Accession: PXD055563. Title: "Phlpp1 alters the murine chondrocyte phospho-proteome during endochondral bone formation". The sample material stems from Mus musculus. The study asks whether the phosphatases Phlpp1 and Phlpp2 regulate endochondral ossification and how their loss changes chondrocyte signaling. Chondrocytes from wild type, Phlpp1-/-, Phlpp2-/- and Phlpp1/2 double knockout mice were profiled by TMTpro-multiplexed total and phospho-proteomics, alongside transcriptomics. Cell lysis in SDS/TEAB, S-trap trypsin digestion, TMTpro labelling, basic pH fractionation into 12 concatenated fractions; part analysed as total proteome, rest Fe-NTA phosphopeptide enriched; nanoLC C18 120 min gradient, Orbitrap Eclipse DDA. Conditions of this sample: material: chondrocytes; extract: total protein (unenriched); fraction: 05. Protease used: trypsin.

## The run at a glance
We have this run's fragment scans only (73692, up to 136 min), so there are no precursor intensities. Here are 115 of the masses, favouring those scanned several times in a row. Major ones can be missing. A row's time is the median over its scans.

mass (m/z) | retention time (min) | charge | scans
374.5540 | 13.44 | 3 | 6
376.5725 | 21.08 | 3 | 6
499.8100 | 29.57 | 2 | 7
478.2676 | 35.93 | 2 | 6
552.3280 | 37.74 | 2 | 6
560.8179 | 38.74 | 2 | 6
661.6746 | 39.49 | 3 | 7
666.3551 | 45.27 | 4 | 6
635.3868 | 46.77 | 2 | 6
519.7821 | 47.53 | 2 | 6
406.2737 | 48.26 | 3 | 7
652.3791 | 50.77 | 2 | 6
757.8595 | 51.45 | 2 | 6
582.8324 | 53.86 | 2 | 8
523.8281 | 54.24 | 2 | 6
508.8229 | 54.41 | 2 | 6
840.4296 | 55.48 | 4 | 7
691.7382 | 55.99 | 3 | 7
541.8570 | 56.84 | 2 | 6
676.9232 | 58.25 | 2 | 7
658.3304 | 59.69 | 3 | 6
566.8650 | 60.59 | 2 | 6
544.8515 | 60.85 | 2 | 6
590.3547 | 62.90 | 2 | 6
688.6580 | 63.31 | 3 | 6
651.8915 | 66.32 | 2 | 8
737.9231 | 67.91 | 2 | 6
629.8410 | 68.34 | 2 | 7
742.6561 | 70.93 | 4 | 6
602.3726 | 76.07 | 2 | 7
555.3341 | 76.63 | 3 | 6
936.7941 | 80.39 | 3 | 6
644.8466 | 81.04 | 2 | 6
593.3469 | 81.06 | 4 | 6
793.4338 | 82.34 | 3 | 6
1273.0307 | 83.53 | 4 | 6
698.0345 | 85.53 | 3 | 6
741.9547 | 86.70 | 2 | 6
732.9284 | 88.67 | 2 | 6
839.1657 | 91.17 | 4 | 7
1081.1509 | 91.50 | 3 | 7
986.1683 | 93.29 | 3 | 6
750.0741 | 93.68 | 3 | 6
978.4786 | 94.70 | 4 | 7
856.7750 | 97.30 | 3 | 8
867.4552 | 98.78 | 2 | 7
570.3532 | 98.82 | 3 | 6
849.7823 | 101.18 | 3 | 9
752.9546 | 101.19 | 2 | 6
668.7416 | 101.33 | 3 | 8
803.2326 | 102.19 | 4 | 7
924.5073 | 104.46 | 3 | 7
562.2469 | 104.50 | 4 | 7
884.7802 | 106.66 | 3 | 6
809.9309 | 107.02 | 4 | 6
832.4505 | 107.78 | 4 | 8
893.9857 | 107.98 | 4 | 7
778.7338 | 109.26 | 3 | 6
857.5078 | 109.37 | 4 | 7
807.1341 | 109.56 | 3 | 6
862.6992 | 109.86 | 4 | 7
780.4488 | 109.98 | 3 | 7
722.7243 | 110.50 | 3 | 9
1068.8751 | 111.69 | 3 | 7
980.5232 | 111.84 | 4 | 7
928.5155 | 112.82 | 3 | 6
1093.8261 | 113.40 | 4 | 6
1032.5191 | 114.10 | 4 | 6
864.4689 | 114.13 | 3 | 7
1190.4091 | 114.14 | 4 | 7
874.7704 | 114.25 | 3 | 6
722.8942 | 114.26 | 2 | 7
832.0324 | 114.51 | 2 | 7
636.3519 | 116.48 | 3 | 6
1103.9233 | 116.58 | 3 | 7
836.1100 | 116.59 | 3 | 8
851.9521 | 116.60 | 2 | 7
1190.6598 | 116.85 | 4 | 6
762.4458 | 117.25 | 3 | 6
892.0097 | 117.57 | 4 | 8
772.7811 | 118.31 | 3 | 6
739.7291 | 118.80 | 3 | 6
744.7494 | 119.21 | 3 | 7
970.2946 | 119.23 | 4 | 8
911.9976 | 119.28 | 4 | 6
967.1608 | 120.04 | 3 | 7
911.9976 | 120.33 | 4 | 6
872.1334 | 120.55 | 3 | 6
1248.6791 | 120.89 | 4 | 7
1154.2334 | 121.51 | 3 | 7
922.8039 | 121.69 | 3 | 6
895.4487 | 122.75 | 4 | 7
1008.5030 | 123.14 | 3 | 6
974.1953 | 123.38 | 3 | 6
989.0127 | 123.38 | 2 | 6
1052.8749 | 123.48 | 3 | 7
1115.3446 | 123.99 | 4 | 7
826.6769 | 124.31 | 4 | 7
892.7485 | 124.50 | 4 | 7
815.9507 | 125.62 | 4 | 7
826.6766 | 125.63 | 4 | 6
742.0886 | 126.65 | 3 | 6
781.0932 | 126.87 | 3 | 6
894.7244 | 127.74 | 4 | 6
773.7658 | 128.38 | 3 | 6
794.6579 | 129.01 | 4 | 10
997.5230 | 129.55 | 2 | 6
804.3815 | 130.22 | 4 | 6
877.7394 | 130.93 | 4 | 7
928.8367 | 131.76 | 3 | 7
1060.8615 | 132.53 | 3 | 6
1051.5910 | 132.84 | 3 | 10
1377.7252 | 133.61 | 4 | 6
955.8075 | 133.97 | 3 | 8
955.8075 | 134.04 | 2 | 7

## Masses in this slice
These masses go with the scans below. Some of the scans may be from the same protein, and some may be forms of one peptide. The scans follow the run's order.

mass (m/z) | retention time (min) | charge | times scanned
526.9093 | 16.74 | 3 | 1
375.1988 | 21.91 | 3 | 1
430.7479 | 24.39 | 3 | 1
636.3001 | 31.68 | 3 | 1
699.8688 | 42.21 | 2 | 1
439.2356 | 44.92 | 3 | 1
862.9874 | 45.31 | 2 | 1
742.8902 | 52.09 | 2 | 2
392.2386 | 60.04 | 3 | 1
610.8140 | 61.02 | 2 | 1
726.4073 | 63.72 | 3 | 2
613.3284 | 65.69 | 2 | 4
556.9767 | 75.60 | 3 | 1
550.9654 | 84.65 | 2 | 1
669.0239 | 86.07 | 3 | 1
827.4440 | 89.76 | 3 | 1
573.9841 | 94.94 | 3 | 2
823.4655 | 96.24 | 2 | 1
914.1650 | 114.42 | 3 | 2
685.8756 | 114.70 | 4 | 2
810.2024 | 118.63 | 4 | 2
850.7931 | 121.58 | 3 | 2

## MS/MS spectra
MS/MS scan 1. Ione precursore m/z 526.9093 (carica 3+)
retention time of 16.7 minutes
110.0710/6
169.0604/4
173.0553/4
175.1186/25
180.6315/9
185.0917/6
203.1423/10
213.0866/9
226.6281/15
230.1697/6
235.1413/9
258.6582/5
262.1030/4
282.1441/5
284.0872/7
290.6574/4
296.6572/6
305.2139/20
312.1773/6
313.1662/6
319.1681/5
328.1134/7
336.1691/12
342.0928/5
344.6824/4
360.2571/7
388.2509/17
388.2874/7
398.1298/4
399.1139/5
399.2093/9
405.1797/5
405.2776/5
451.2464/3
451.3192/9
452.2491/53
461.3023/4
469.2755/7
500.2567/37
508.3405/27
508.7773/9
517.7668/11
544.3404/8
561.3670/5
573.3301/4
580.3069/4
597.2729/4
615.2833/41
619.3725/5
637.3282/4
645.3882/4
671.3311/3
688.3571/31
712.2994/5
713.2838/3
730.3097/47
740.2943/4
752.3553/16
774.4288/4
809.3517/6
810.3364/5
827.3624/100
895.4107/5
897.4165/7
Identified fragments: y1 +R = 175.1186; y2 +H = 312.1773; y3 +S = 399.2093; y4 +T = 500.2567; y5 +D = 615.2833; y6 +D = 730.3097; y7 +P = 827.3624; b1 +(+304.21)-M(+15.99) = 452.2491; b2 +Q = 580.3069; b3 +G = 637.3282; b4 +D = 752.3553; y5-H2O = 597.2729; y6-H2O = 712.2994; y6-NH3 = 713.2838; y7-H2O = 809.3517; y7-NH3 = 810.3364; y7-H2O²⁺ = 405.1797; b3-CH4SO = 573.3301; b4-CH4SO = 688.3571; internal GD = 173.0553; internal DP-CO = 185.0917; internal DP = 213.0866; internal DPD = 328.1134; Imm-H = 110.0710; cleaved tag = 305.2139
Match: (+304.21)-M(+15.99)QGDPDDTSHR 0.99

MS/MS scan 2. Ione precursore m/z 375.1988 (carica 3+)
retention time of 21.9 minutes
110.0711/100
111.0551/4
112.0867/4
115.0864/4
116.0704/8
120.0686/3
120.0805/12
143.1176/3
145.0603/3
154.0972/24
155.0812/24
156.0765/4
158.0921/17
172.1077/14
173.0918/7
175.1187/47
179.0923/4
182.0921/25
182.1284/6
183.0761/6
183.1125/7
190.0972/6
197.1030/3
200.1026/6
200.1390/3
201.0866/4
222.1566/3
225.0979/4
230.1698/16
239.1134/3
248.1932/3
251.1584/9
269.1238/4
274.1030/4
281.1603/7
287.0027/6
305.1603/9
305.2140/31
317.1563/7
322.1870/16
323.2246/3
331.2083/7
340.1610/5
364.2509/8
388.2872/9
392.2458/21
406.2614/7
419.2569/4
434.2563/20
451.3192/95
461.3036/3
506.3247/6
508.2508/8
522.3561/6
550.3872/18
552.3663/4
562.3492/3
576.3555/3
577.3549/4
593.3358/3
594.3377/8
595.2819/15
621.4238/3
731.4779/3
Identified fragments: y1 +R = 175.1187; y2 +F = 322.1870; y4 +GE = 508.2508; y5 +S = 595.2819; b1 +(+304.21)-S = 392.2458; y1-NH3 = 158.0921; y2-NH3 = 305.1603; a1 = 364.2509; internal SGE = 274.1030; Imm-H = 110.0711; Imm-R-NH3 = 112.0867; Imm-F = 120.0805; cleaved tag = 305.2140
Match: (+304.21)-SHSGEFR 0.98

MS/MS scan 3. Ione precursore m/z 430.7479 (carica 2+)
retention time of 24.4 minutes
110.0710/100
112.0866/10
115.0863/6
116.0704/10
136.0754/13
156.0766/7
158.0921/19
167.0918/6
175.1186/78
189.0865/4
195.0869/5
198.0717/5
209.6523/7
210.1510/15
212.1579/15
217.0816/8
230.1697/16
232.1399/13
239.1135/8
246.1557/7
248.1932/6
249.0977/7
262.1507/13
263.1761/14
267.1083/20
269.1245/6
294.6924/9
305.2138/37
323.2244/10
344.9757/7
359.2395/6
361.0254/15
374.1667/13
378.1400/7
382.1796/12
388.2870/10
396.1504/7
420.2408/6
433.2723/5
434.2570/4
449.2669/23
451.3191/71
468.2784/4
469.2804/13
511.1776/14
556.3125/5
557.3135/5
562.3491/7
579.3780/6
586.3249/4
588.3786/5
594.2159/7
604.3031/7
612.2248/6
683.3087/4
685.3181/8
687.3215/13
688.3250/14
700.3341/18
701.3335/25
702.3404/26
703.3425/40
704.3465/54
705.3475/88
Identified fragments: -
Match: unidentified

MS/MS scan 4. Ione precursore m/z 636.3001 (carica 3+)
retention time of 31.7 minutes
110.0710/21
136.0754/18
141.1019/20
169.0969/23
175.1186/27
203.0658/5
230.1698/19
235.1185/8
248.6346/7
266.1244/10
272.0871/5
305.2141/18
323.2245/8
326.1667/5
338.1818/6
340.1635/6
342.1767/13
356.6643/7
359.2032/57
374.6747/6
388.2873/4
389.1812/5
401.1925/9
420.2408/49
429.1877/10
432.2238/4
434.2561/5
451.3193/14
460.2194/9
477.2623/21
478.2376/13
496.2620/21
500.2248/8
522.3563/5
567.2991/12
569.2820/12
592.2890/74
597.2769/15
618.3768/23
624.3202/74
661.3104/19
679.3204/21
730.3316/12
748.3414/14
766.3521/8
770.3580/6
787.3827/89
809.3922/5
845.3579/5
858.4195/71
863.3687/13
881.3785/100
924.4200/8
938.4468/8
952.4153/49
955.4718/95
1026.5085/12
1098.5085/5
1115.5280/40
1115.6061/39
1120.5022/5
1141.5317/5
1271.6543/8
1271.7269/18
Identified fragments: y1 +R = 175.1186; y3 +PS = 359.2032; y4 +H = 496.2620; y4²⁺ = 248.6346; y5 +A = 567.2991; y6 +G = 624.3202; y7 +Y = 787.3827; y8 +A = 858.4195; y9 +P = 955.4718; y9²⁺ = 478.2376; y10 +A = 1026.5085; y11 +D = 1141.5317; b1 +(+304.21)-N(+0.98) = 420.2408; b2 +G = 477.2623; b3 +D = 592.2890; b4 +S = 679.3204; b5 +S = 766.3521; b6 +D = 881.3785; b7 +A = 952.4153; b9 +PA = 1120.5022; y3-NH3 = 342.1767; y7-NH3 = 770.3580; y9-NH3 = 938.4468; b4-H2O = 661.3104; b5-H2O = 748.3414; b6-H2O = 863.3687; a7 = 924.4200; internal AP-CO = 141.1019; internal AP = 169.0969; internal DS = 203.0658; internal HP = 235.1185; internal GAH = 266.1244; internal PAYG = 389.1812; internal YGAH = 429.1877; internal PAYGA = 460.2194; internal PAYGAH = 597.2769; Imm-H = 110.0710; Imm-Y = 136.0754; cleaved tag = 305.2141
Match: (+304.21)-N(+0.98)GDSSDAPAYGAHPSR 0.99

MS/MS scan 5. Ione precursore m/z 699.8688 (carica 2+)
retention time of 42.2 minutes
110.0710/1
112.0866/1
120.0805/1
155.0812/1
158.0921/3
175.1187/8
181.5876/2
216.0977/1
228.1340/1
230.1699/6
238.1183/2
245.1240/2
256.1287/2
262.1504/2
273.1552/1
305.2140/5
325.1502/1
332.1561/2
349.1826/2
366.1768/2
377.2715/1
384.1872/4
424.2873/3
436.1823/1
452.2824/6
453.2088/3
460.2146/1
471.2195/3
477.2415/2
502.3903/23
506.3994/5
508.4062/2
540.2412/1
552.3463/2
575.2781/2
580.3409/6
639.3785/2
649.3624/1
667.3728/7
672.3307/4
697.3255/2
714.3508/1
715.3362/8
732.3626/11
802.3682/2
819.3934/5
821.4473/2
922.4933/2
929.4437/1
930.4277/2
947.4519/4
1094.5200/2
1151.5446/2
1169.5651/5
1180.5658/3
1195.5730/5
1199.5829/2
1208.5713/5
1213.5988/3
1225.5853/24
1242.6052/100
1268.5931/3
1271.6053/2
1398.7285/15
Identified fragments: y1 +R = 175.1187; y2 +S = 262.1504; y3 +S = 349.1826; y4 +Q = 477.2415; y7 +PGT = 732.3626; y8 +S = 819.3934; y9 +Q = 947.4519; b1 +(+304.21)-F = 452.2824; b2 +Q = 580.3409; b3 +S = 667.3728; b5 +PG = 821.4473; b6 +T = 922.4933; y1-NH3 = 158.0921; y2-NH3 = 245.1240; y3-NH3 = 332.1561; y4-NH3 = 460.2146; y7-H2O = 714.3508; y7-NH3 = 715.3362; y8-NH3 = 802.3682; y9-H2O = 929.4437; y9-NH3 = 930.4277; b3-H2O = 649.3624; a1 = 424.2873; a2 = 552.3463; a3 = 639.3785; prec = 1398.7285; internal PGT-H2O = 238.1183; internal PGT = 256.1287; internal PGTQ = 384.1872; internal PGTQS = 471.2195; Imm-R-NH3 = 112.0866; Imm-F = 120.0805; cleaved tag = 305.2140
Match: (+304.21)-FQSPGTQSSR 0.99

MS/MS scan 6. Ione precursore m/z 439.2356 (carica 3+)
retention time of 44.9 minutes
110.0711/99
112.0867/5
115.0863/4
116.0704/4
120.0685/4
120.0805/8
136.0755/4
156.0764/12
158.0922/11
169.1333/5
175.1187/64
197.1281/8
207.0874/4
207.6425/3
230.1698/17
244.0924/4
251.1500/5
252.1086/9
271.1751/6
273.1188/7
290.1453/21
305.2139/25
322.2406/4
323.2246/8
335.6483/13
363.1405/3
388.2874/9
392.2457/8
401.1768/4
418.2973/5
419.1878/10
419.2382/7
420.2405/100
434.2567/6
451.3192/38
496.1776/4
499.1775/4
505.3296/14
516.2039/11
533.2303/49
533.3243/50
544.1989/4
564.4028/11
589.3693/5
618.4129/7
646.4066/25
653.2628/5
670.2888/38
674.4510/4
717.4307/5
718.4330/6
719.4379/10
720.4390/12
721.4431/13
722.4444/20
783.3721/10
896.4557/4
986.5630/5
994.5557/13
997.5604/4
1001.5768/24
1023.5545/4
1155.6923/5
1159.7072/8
Identified fragments: y1 +R = 175.1187; y2 +D = 290.1453; y3 +E = 419.1878; y4 +N = 533.2303; y5 +H = 670.2888; y5²⁺ = 335.6483; y6 +L = 783.3721; y7 +L = 896.4557; b1 +(+304.21)-D = 420.2405; b2 +L = 533.3243; b3 +L = 646.4066; y1-NH3 = 158.0922; y2-NH3 = 273.1188; y3-H2O = 401.1768; y4-NH3 = 516.2039; y5-NH3 = 653.2628; a1 = 392.2457; a2 = 505.3296; a3 = 618.4129; internal NE = 244.0924; internal LH = 251.1500; internal HN = 252.1086; internal HNED = 496.1776; Imm-H = 110.0711; Imm-R-NH3 = 112.0867; cleaved tag = 305.2139
Match: (+304.21)-DLLHNEDR 0.99

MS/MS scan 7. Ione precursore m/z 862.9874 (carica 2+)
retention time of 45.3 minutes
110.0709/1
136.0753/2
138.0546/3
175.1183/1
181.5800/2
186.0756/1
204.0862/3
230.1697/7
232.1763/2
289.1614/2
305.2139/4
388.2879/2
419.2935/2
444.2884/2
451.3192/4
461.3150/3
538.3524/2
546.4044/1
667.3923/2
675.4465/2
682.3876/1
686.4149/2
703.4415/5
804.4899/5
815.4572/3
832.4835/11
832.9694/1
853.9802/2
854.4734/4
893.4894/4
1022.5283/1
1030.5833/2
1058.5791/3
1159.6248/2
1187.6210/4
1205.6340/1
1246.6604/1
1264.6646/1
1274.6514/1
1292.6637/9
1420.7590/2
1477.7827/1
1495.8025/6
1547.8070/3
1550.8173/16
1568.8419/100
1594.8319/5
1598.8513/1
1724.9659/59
Identified fragments: y1 +K(+304.21) = 451.3192; y2 +S = 538.3524; y3 +E = 667.3923; y5 +PE = 893.4894; y6 +E = 1022.5283; y8 +LE = 1264.6646; b1 +(+304.21)-R = 461.3150; b3 +LE = 703.4415; b4 +E = 832.4835; b6 +PE = 1058.5791; b7 +E = 1187.6210; b8 +S = 1274.6514; b3-NH3 = 686.4149; b4-NH3 = 815.4572; a2 = 546.4044; a3 = 675.4465; a4 = 804.4899; a6 = 1030.5833; a7 = 1159.6248; a8 = 1246.6604; prec-H2O²⁺ = 853.9802; prec-NH3²⁺ = 854.4734; prec = 1724.9659; cleaved tag = 305.2139
Match: (+304.21)-RLEEPEESK(+304.21) 0.99

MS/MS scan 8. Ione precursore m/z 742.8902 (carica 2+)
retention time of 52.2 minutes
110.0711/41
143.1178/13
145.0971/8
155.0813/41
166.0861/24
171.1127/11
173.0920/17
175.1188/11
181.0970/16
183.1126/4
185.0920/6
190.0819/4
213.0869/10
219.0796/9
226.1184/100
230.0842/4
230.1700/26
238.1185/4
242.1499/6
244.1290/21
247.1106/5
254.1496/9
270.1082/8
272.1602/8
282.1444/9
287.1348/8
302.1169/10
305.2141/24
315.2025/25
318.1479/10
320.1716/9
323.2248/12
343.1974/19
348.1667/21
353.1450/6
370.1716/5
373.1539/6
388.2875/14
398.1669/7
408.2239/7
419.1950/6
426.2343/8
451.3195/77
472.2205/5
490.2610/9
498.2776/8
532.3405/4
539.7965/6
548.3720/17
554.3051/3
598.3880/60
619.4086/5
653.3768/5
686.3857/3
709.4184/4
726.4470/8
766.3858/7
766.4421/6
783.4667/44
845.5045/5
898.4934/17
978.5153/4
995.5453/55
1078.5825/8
Identified fragments: y1 +K(+304.21) = 451.3195; y2 +F = 598.3880; y3 +Q = 726.4470; y4 +G = 783.4667; y5 +D = 898.4934; y6 +P = 995.5453; y6²⁺ = 498.2776; b2 +AT = 173.0920; b3 +A = 244.1290; b4 +V = 343.1974; y3-NH3 = 709.4184; y4-NH3 = 766.4421; y6-NH3 = 978.5153; y7-CH4SO = 1078.5825; b2-H2O = 155.0813; b3-H2O = 226.1184; b5-CH4SO = 426.2343; b5-H2O = 472.2205; a2 = 145.0971; a4 = 315.2025; internal AV-CO = 143.1178; internal AV = 171.1127; internal PD-CO = 185.0920; internal PD = 213.0869; internal VM(+15.99) = 247.1106; internal TAV-H2O = 254.1496; internal PDG = 270.1082; internal TAV = 272.1602; internal AVM(+15.99) = 318.1479; internal PDGQ = 398.1669; internal TAVM(+15.99) = 419.1950; cleaved tag = 305.2141
Match: ATAVM(+15.99)PDGQFK(+304.21) 0.99

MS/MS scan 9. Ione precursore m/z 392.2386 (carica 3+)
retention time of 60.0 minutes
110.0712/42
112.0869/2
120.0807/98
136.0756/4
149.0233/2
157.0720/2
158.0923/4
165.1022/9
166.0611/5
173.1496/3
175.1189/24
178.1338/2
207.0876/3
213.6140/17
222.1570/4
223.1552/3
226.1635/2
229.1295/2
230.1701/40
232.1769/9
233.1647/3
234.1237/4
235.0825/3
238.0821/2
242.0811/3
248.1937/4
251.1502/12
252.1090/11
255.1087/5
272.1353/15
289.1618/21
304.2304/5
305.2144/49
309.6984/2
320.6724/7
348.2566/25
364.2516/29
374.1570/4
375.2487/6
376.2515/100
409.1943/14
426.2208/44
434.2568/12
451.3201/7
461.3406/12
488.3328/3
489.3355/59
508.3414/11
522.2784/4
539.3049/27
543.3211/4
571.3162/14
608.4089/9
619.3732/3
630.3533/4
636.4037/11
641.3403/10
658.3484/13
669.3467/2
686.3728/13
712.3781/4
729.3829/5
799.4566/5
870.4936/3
Identified fragments: y1 +R = 175.1189; y2 +N = 289.1618; y3 +H = 426.2208; y3²⁺ = 213.6140; y4 +L = 539.3049; y5 +F = 686.3728; y6 +L = 799.4566; b1 +(+304.21)-A = 376.2515; b2 +L = 489.3355; b3 +F = 636.4037; y1-NH3 = 158.0923; y2-NH3 = 272.1353; y3-NH3 = 409.1943; y4-NH3 = 522.2784; y5-NH3 = 669.3467; a1 = 348.2566; a2 = 461.3406; a3 = 608.4089; internal LH-CO = 223.1552; internal LH = 251.1502; internal HN = 252.1090; Imm-H = 110.0712; Imm-R-NH3 = 112.0869; Imm-F = 120.0807; cleaved tag = 305.2144
Match: (+304.21)-ALFLHNR 0.99

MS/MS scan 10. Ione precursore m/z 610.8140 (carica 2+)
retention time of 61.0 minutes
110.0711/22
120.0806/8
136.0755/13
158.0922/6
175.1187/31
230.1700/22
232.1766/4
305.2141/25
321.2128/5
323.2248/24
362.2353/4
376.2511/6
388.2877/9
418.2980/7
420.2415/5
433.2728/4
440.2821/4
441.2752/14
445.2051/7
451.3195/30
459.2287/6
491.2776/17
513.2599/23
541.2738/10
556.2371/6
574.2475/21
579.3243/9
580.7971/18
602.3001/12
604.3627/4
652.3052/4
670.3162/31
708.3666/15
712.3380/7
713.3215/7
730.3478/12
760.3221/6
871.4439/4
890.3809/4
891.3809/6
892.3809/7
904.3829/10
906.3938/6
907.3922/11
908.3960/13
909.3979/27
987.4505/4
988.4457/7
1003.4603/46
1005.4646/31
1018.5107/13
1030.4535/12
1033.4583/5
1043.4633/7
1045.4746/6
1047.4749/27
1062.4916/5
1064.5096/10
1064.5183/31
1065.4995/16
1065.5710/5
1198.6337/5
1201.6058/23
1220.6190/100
Identified fragments: y1 +R = 175.1187; y5 = 579.3243; y6 +E = 708.3666; b1 +(+304.21)-A = 376.2511; b2 +D(+21.98) = 513.2599; y1-NH3 = 158.0922; prec-NH3²⁺ = 602.3001; prec = 1220.6190; Imm-F = 120.0806; cleaved tag = 305.2141
Match: (+304.21)-ADEGISFR + a sodium ion in place of a proton (+21.982 Da) (site open) 0.40

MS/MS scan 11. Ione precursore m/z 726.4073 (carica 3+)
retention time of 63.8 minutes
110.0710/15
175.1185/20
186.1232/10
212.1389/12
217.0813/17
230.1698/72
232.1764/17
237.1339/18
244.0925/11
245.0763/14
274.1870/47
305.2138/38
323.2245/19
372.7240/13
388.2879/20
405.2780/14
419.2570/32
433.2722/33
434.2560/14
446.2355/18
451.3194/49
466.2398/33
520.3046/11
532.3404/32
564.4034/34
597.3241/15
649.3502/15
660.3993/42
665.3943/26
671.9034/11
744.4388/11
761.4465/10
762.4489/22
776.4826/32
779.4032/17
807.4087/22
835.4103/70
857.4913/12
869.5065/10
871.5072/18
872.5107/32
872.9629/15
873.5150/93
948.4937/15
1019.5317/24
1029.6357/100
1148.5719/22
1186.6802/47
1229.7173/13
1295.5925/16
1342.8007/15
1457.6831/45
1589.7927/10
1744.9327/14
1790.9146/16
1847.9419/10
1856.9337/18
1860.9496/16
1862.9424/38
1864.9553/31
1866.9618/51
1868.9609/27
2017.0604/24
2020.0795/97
Identified fragments: y1 +K(+304.21) = 451.3194; y2 +L = 564.4034; y4 +PD = 776.4826; y6 +PR = 1029.6357; y8 +AE = 1229.7173; y9 +L = 1342.8007; y9²⁺ = 671.9034; y13 = 1744.9327; b1 +(+304.21)-Q = 433.2722; b2 +S = 520.3046; b3 +E = 649.3502; b5 +AD = 835.4103; b6 +L = 948.4937; b7 +A = 1019.5317; b8 +E = 1148.5719; b12²⁺ = 807.4087; a1 = 405.2780; internal PRPD = 466.2398; cleaved tag = 305.2138
Match: (+304.21)-QSEADLAEPRPDLK(+304.21) 0.99

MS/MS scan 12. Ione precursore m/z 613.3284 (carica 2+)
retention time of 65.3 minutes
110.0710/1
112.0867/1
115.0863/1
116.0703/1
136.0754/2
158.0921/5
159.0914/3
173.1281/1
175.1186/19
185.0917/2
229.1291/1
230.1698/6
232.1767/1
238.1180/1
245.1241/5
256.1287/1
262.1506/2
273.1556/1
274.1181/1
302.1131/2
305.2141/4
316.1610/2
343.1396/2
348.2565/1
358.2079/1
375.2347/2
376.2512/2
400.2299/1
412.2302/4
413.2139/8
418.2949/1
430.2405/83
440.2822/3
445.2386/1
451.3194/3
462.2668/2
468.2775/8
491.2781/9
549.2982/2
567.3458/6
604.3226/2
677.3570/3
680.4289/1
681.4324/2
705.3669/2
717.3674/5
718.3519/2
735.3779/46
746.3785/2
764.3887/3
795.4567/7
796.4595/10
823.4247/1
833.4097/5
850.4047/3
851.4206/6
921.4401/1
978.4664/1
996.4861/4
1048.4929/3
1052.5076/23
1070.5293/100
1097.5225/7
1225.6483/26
Identified fragments: y1 +R = 175.1186; y2 +S = 262.1506; y3 +L = 375.2347; y4 +S = 462.2668; y5 +S = 549.2982; y6 +W = 735.3779; y7 +D = 850.4047; b1 +(+304.21)-A = 376.2512; b2 +D = 491.2781; b3 +W = 677.3570; b4 +S = 764.3887; b5 +S = 851.4206; y1-NH3 = 158.0921; y2-NH3 = 245.1241; y3-NH3 = 358.2079; y4-NH3 = 445.2386; y6-H2O = 717.3674; y6-NH3 = 718.3519; b4-H2O = 746.3785; b5-H2O = 833.4097; a1 = 348.2565; a5 = 823.4247; prec-H2O²⁺ = 604.3226; prec = 1225.6483; Imm-R-NH3 = 112.0867; Imm-W = 159.0914; cleaved tag = 305.2141
Match: (+304.21)-ADWSSLSR 0.99

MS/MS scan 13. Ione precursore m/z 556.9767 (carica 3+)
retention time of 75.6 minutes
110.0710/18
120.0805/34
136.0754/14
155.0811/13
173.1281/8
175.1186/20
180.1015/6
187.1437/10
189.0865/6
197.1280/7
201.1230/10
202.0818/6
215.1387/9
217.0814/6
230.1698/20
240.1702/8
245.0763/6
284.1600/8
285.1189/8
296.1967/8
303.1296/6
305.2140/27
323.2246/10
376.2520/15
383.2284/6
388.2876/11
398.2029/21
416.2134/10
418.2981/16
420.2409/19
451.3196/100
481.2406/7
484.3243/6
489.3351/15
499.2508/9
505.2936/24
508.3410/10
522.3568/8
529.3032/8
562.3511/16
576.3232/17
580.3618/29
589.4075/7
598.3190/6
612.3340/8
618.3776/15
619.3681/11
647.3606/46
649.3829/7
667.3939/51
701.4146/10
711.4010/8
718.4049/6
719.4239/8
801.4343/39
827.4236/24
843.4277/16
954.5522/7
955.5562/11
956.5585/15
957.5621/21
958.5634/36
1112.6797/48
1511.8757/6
Identified fragments: y1 +K(+304.21) = 451.3196; y2 +E = 580.3618; y3 +S = 667.3939; y4 +C(+57.02) = 827.4236; b2 +IT = 215.1387; b4 +NS = 416.2134; y2-H2O = 562.3511; y3-H2O = 649.3829; b2-H2O = 197.1280; b4-H2O = 398.2029; b6-H2O = 612.3340; b7-H2O = 711.4010; a2 = 187.1437; internal TNS-H2O = 285.1189; internal TNS = 303.1296; cleaved tag = 305.2140
Match: ITNSLTVLC(+57.02)SEK(+304.21) 0.99

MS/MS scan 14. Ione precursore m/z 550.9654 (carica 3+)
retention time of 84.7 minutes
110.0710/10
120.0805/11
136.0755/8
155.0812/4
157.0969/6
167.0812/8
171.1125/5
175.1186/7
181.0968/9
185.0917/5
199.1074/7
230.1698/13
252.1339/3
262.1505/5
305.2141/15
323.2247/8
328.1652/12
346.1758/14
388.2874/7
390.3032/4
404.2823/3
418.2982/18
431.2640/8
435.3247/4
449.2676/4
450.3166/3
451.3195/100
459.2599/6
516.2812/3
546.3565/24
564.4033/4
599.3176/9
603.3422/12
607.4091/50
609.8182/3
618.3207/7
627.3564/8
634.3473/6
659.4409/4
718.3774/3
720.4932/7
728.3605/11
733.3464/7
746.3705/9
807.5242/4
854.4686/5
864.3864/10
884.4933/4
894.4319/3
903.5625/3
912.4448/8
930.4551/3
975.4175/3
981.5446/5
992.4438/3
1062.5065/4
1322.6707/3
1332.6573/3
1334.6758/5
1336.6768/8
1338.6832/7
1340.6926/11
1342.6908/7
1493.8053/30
Identified fragments: y1 +R = 175.1186; y2 +S = 262.1505; y5 +NLE = 618.3207; y6 +D = 733.3464; y7 +M = 864.3864; y8 +Q = 992.4438; b1 +(+304.21)-L = 418.2982; b2 +Q = 546.3565; b3 +L = 659.4409; y8-NH3 = 975.4175; a1 = 390.3032; cleaved tag = 305.2141
Match: (+304.21)-LQLQMDNLESR 0.99

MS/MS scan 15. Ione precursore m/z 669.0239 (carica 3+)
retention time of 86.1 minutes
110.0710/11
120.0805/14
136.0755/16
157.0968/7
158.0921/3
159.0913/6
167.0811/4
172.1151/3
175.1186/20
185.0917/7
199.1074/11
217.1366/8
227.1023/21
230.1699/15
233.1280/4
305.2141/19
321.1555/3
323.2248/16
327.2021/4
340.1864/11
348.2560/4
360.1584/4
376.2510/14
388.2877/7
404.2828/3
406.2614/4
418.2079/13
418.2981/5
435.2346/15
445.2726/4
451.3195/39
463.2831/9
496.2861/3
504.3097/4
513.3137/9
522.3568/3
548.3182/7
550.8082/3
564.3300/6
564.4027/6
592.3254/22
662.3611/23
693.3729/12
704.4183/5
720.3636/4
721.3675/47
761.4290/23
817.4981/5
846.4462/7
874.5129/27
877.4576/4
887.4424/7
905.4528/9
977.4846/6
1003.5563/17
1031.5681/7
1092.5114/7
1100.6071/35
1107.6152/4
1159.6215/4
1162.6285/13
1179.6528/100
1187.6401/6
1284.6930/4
Identified fragments: y1 +R = 175.1186; y3 +PY = 435.2346; y4 +L = 548.3182; y5 +N = 662.3611; y6 +V = 761.4290; y7 +L = 874.5129; y8 +E = 1003.5563; y9 +P = 1100.6071; y9²⁺ = 550.8082; y10 +S = 1187.6401; y11 +P = 1284.6930; b1 +(+304.21)-A = 376.2510; b2 +S = 463.2831; b3 +E = 592.3254; b4 +E = 721.3675; b6 +PS = 905.4528; y1-NH3 = 158.0921; y2-NH3 = 321.1555; y3-NH3 = 418.2079; b2-H2O = 445.2726; b6-H2O = 887.4424; a1 = 348.2560; a3 = 564.3300; a4 = 693.3729; a6 = 877.4576; internal PS-CO = 157.0968; internal PS-H2O = 167.0811; internal PS = 185.0917; internal EP-CO = 199.1074; internal EP = 227.1023; internal LVN = 327.2021; internal PEL = 340.1864; Imm-Y = 136.0755; cleaved tag = 305.2141
Match: (+304.21)-ASEEPSPELVNLPYR 0.99

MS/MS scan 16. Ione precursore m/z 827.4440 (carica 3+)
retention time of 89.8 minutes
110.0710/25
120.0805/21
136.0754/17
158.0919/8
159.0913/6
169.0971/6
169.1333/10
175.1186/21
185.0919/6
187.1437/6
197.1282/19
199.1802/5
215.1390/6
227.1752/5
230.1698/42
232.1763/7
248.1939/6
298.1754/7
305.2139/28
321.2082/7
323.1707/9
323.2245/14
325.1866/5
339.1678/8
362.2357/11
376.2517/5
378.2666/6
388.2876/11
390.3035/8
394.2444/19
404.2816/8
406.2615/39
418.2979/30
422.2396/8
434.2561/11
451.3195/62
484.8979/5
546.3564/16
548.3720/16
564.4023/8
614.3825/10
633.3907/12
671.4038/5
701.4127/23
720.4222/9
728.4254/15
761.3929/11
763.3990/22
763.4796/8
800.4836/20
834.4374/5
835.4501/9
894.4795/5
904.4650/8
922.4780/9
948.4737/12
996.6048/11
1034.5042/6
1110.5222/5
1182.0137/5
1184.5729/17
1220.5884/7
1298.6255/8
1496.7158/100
Identified fragments: y1 +K(+304.21) = 451.3195; y2 +Y = 614.3825; y3 +S = 701.4127; y4 +V = 800.4836; y6 +PV = 996.6048; b1 +(+304.21)-I = 418.2979; b2 +Q = 546.3564; b3 +S = 633.3907; b4 +S = 720.4222; b5 +N(+0.98) = 835.4501; b6 +S = 922.4780; b8 +FD = 1184.5729; b9 +N = 1298.6255; b6-H2O = 904.4650; a1 = 390.3035; a6 = 894.4795; Imm-F = 120.0805; Imm-Y = 136.0754; cleaved tag = 305.2139
Match: (+304.21)-IQSSN(+0.98)SFDNVSPVVSYK(+304.21) 0.99

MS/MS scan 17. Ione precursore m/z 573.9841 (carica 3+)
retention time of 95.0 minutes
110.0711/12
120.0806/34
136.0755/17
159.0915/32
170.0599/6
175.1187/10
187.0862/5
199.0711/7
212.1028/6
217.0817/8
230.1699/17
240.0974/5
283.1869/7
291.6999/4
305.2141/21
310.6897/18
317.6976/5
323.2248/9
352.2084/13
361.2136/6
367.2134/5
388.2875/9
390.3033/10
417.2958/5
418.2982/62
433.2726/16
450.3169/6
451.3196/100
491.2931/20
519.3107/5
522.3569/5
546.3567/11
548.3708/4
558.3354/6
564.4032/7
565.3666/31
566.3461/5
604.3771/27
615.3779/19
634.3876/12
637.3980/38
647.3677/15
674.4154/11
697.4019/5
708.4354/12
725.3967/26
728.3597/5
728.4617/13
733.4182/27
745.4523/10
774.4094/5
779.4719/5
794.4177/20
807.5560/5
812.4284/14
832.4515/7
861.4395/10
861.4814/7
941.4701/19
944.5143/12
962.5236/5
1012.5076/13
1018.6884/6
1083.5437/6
Identified fragments: y1 +K(+304.21) = 451.3196; y2 +W = 637.3980; y3 +A = 708.4354; y4 +A = 779.4719; b1 +(+304.21)-I = 418.2982; b2 +F = 565.3666; b3 +C(+57.02) = 725.3967; b4 +S = 812.4284; b5 +E = 941.4701; b6 +A = 1012.5076; b7 +A = 1083.5437; y2-NH3²⁺ = 310.6897; b4-H2O = 794.4177; a1 = 390.3033; a3 = 697.4019; internal SE-H2O = 199.0711; internal SE = 217.0817; Imm-F = 120.0806; Imm-W = 159.0915; cleaved tag = 305.2141
Match: (+304.21)-IFC(+57.02)SEAAWK(+304.21) 0.99

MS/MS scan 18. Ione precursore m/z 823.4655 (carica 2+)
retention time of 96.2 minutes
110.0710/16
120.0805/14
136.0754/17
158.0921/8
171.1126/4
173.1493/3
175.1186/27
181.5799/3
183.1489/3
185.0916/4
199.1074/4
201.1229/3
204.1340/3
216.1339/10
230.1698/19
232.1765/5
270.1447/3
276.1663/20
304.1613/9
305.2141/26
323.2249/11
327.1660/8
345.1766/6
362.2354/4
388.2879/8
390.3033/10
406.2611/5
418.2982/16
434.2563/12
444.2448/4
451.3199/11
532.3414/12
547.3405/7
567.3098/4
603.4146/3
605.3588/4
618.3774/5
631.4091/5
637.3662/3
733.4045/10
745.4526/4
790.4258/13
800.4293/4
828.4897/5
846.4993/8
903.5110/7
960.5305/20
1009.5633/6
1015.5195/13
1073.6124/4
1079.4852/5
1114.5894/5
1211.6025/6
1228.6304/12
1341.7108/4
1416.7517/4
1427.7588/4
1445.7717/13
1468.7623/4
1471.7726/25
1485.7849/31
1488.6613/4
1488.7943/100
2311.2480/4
Identified fragments: y1 +R = 175.1186; y2 +T = 276.1663; y5 +FLT = 637.3662; y6 +Y = 800.4293; y9 +GGT = 1015.5195; y10 +V = 1114.5894; y11 +N = 1228.6304; b1 +(+304.21)-L = 418.2982; b2 +N = 532.3414; b3 +V = 631.4091; b5 +GG = 745.4526; b6 +T = 846.4993; b7 +Y = 1009.5633; y1-NH3 = 158.0921; y11-NH3 = 1211.6025; b6-H2O = 828.4897; a1 = 390.3033; a3 = 603.4146; Imm-F = 120.0805; Imm-Y = 136.0754; cleaved tag = 305.2141
Match: (+304.21)-LNVGGTYFLTTR 0.99

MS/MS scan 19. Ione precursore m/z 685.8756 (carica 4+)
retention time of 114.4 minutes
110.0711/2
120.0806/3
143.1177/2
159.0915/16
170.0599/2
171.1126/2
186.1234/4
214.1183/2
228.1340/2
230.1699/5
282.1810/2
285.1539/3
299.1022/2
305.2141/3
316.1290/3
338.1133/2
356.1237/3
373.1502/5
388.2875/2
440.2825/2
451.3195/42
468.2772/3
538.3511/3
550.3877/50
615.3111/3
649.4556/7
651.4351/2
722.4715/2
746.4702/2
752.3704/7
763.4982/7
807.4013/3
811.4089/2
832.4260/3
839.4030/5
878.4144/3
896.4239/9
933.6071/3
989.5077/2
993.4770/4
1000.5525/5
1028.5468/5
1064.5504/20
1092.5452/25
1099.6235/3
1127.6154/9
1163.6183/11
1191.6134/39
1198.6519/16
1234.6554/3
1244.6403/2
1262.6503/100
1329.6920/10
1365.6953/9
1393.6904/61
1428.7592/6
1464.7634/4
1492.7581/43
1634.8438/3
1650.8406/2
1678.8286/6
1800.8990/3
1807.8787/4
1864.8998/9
Identified fragments: y1 +K(+304.21) = 451.3195; y2 +V = 550.3877; y3 +V = 649.4556; y4 +N = 763.4982; y6 +GL = 933.6071; b1 +(+304.21)-Y = 468.2772; b2 +M(+15.99) = 615.3111; b3 +H = 752.3704; b4 +S = 839.4030; b5 +G = 896.4239; b6 +P = 993.4770; b7 +V = 1092.5452; b8 +V = 1191.6134; b9 +A = 1262.6503; b10 +M = 1393.6904; b11 +V = 1492.7581; b12 +W = 1678.8286; b13 +E = 1807.8787; b14 +G = 1864.8998; y4-NH3 = 746.4702; b5-CH4SO = 832.4260; b5-H2O = 878.4144; b7-CH4SO = 1028.5468; b8-CH4SO = 1127.6154; b9-CH4SO = 1198.6519; b9-H2O = 1244.6403; b10-CH4SO = 1329.6920; b11-CH4SO = 1428.7592; b14-CH4SO = 1800.8990; a1 = 440.2825; a4 = 811.4089; a7 = 1064.5504; a8 = 1163.6183; a9 = 1234.6554; a10 = 1365.6953; a11 = 1464.7634; a12 = 1650.8406; internal VA-CO = 143.1177; internal VA = 171.1126; internal NV-CO = 186.1234; internal NV = 214.1183; internal LN = 228.1340; internal GLN = 285.1539; internal WE = 316.1290; internal WEG = 373.1502; Imm-H = 110.0711; Imm-W = 159.0915; cleaved tag = 305.2141
Match: (+304.21)-YM(+15.99)HSGPVVAMVWEGLNVVK(+304.21) 0.99

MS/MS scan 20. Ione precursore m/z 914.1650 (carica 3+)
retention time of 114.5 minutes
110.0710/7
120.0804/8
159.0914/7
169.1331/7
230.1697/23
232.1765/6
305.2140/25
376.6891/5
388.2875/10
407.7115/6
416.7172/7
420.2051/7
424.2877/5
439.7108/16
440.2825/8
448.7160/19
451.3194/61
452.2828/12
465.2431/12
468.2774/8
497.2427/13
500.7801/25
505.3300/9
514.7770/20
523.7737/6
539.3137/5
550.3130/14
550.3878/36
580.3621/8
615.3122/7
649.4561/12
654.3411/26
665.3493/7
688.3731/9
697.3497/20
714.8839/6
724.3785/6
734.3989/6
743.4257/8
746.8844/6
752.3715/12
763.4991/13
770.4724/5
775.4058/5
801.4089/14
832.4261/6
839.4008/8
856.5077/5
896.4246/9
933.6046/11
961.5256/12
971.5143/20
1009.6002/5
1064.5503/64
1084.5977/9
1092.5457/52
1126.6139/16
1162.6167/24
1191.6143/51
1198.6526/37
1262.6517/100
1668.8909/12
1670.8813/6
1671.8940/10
The same neutral mass as scan 19, in a different charge state and at about the same time. Recurring here: scan 19's b7, b8, b9, y1, y2, y3, y4 and y6.
Identified fragments: y1 +K(+304.21) = 451.3194; y2 +V = 550.3878; y3 +V = 649.4561; y4 +N = 763.4991; y6 +GL = 933.6046; b1 +(+304.21)-Y = 468.2774; b2 +M(+15.99) = 615.3122; b3 +H = 752.3715; b3²⁺ = 376.6891; b4 +S = 839.4008; b4²⁺ = 420.2051; b5 +G = 896.4246; b5²⁺ = 448.7160; b6²⁺ +P = 497.2427; b7 +V = 1092.5457; b8 +V = 1191.6143; b9 +A = 1262.6517; b10²⁺ +M = 697.3497; b11²⁺ +V = 746.8844; b3-CH4SO = 688.3731; b4-CH4SO = 775.4058; b5-CH4SO = 832.4261; b5-H2O²⁺ = 439.7108; b9-CH4SO = 1198.6526; a1 = 440.2825; a3 = 724.3785; a7 = 1064.5503; Imm-H = 110.0710; Imm-W = 159.0914; cleaved tag = 305.2140
Match: (+304.21)-YM(+15.99)HSGPVVAMVWEGLNVVK(+304.21) 0.99

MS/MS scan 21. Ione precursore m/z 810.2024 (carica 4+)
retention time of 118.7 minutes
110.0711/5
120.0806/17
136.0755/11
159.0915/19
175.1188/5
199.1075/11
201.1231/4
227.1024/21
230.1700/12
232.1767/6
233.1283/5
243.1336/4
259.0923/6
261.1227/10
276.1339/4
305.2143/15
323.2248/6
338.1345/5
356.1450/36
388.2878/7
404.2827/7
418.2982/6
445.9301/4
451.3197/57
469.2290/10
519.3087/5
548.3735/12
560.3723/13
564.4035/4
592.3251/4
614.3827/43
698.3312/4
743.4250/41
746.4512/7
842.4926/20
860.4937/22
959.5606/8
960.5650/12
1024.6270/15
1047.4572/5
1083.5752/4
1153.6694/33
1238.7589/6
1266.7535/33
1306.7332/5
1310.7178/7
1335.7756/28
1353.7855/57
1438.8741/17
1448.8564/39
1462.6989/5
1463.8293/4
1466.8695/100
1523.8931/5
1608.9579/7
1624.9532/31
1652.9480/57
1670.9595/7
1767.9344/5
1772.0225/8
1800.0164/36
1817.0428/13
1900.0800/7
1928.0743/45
Identified fragments: y1 +K(+304.21) = 451.3197; y2 +Y = 614.3827; y3 +E = 743.4250; y4 +V = 842.4926; y8 = 1310.7178; b3 +(+304.21)-SAE = 592.3251; b4 +K(+304.21) = 1024.6270; b5 +E = 1153.6694; b6 +I = 1266.7535; b7 +S = 1353.7855; b8 +L = 1466.8695; b9 +W = 1652.9480; b10 +F = 1800.0164; b11 +Q = 1928.0743; b7-H2O = 1335.7756; b8-H2O = 1448.8564; a6 = 1238.7589; a8 = 1438.8741; a9 = 1624.9532; a10 = 1772.0225; a11 = 1900.0800; internal PE-CO = 199.1075; internal IS = 201.1231; internal PE = 227.1024; internal EI = 243.1336; internal EE = 259.0923; internal FQ = 276.1339; internal PEE-H2O = 338.1345; internal PEE = 356.1450; internal PEEL = 469.2290; Imm-F = 120.0806; Imm-Y = 136.0755; Imm-W = 159.0915; cleaved tag = 305.2143
Match: (+304.21)-SAEK(+304.21)EISLWFQPEELVEYK(+304.21) 0.99

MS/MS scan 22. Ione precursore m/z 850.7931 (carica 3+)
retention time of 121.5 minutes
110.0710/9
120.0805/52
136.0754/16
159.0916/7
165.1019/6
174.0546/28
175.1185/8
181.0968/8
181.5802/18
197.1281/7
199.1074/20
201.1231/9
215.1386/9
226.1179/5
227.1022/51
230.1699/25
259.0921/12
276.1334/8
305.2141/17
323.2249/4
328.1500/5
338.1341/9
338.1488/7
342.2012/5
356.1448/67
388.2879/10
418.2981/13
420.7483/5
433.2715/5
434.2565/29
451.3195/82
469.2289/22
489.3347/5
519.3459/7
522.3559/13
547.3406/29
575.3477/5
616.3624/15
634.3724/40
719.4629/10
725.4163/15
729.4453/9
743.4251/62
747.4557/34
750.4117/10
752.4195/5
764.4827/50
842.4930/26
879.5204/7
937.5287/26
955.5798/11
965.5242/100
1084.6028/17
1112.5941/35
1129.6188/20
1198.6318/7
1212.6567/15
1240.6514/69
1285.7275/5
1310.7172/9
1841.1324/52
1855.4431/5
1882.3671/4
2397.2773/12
Compared with scan 21, this peptide measures about 687.42 Da lighter. Recurring here: scan 21's y1, y3, y4 and y8. Shifted by that mass: scan 21's b9 to 965.5242 (b5 here), b10 to 1112.5941 (b6 here), b11 to 1240.6514 (b7 here).
Identified fragments: y1 +K(+304.21) = 451.3195; y3 +EY = 743.4251; y4 +V = 842.4930; y5 +L = 955.5798; y8 +PEE = 1310.7172; b1 +(+304.21)-E = 434.2565; b2 +I = 547.3406; b3 +S = 634.3724; b4 +L = 747.4557; b5 +W(+31.99) = 965.5242; b6 +F = 1112.5941; b7 +Q = 1240.6514; y3-H2O = 725.4163; b3-H2O = 616.3624; b4-H2O = 729.4453; a2 = 519.3459; a4 = 719.4629; a5 = 937.5287; a6 = 1084.6028; a7 = 1212.6567; internal PE-CO = 199.1074; internal IS = 201.1231; internal QP = 226.1179; internal PE = 227.1022; internal EE = 259.0921; internal FQ = 276.1334; internal PEE-H2O = 338.1341; internal ELV = 342.2012; internal PEE = 356.1448; internal PEEL = 469.2289; Imm-F = 120.0805; Imm-Y = 136.0754; Imm-W = 159.0916; cleaved tag = 305.2141
Match: (+304.21)-EISLW(+31.99)FQPEELVEYK(+304.21) 0.90

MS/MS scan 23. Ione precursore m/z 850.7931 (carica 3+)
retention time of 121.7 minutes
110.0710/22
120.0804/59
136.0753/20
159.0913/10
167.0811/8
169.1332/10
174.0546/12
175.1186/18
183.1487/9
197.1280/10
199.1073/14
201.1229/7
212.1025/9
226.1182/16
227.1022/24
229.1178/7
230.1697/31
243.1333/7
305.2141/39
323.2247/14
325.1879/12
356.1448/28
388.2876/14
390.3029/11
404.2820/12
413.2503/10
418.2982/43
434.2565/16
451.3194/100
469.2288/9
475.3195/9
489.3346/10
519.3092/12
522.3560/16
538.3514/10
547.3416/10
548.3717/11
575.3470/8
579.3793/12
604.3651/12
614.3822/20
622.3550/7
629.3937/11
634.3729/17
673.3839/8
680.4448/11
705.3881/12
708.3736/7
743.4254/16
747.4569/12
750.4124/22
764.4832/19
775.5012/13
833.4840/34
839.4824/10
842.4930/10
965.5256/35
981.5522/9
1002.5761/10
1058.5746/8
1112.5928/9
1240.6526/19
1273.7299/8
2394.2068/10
Same precursor as scan 22 and at about the same time. Shared peaks include scan 22's b3, b4, b5, b6, b7, y1, y3 and y4.
Identified fragments: y1 +K(+304.21) = 451.3194; y2 +Y = 614.3822; y3 +E = 743.4254; y4 +V = 842.4930; b1 +(+304.21)-E = 434.2565; b2 +I = 547.3416; b3 +S = 634.3729; b4 +L = 747.4569; b5 +W(+31.99) = 965.5256; b6 +F = 1112.5928; b7 +Q = 1240.6526; internal PEE = 356.1448; internal PEEL = 469.2288; Imm-F = 120.0804; Imm-Y = 136.0753; Imm-W = 159.0913; cleaved tag = 305.2141
Match: (+304.21)-EISLW(+31.99)FQPEELVEYK(+304.21) 0.90

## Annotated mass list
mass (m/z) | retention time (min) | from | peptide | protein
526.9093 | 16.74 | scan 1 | (+304.21)-M(+15.99)QGDPDDTSHR | Znf598
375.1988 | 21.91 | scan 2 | (+304.21)-SHSGEFR | Znf598
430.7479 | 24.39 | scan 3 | not assigned | -
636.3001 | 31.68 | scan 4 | (+304.21)-N(+0.98)GDSSDAPAYGAHPSR | Tor1aip1
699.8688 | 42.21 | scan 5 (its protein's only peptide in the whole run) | (+304.21)-FQSPGTQSSR | Aldh16a1 (rests on one peptide)
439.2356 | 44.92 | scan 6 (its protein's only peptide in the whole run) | (+304.21)-DLLHNEDR | Cpsf7 (rests on one peptide)
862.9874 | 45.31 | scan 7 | (+304.21)-RLEEPEESK(+304.21) | Eif3j1 (or a close relative)
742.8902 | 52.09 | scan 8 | ATAVM(+15.99)PDGQFK(+304.21) | Prdx1
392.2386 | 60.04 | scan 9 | (+304.21)-ALFLHNR | Itgav
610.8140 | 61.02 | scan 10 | (+304.21)-ADEGISFR with a sodium ion in place of a proton (+21.982 Da); the site is not settled (only a guess) | Prdx1, if the peptide is right
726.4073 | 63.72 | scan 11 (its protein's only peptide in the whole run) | (+304.21)-QSEADLAEPRPDLK(+304.21) | Layn (rests on one peptide)
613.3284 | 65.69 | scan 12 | (+304.21)-ADWSSLSR | Cox4i1
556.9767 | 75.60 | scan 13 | ITNSLTVLC(+57.02)SEK(+304.21) | Eif3j1 (or a close relative)
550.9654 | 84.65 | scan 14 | (+304.21)-LQLQMDNLESR | Plxna1 (or a close relative)
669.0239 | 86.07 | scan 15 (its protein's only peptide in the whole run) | (+304.21)-ASEEPSPELVNLPYR | Chaf1b (rests on one peptide)
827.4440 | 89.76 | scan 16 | (+304.21)-IQSSN(+0.98)SFDNVSPVVSYK(+304.21) | Itgav
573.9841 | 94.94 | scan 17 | (+304.21)-IFC(+57.02)SEAAWK(+304.21) | Acadvl
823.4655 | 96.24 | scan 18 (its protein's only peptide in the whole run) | (+304.21)-LNVGGTYFLTTR | Kctd5 (rests on one peptide)
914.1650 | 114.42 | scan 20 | (+304.21)-YM(+15.99)HSGPVVAMVWEGLNVVK(+304.21) | Nme1
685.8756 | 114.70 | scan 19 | (+304.21)-YM(+15.99)HSGPVVAMVWEGLNVVK(+304.21) | Nme1
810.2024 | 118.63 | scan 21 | (+304.21)-SAEK(+304.21)EISLWFQPEELVEYK(+304.21) | Nme1
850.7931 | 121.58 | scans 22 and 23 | (+304.21)-EISLW(+31.99)FQPEELVEYK(+304.21) | Nme1

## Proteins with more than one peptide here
- Scans 1 and 2: 2 peptides of E3 ubiquitin-protein ligase ZNF598 (Znf598, Q80YR4). These scans cover residues 172-182 and 784-790 of its 908 residues.
- Scans 7 and 13: 2 peptides of Eukaryotic translation initiation factor 3 subunit J-A (Eif3j1, Q3UGC7). These scans cover residues 101-109 and 202-213 of its 261 residues. Each could also come from a close relative.
- Scans 9 and 16: 2 peptides of Integrin alpha-V (Itgav, P43406). These scans cover residues 541-547 and 747-763 of its 1044 residues.
- Scans 19, 20, 21, 22 and 23: 3 peptides of Nucleoside diphosphate kinase A (Nme1, P15532). These scans cover residues 67-85 and 125-143 of its 152 residues.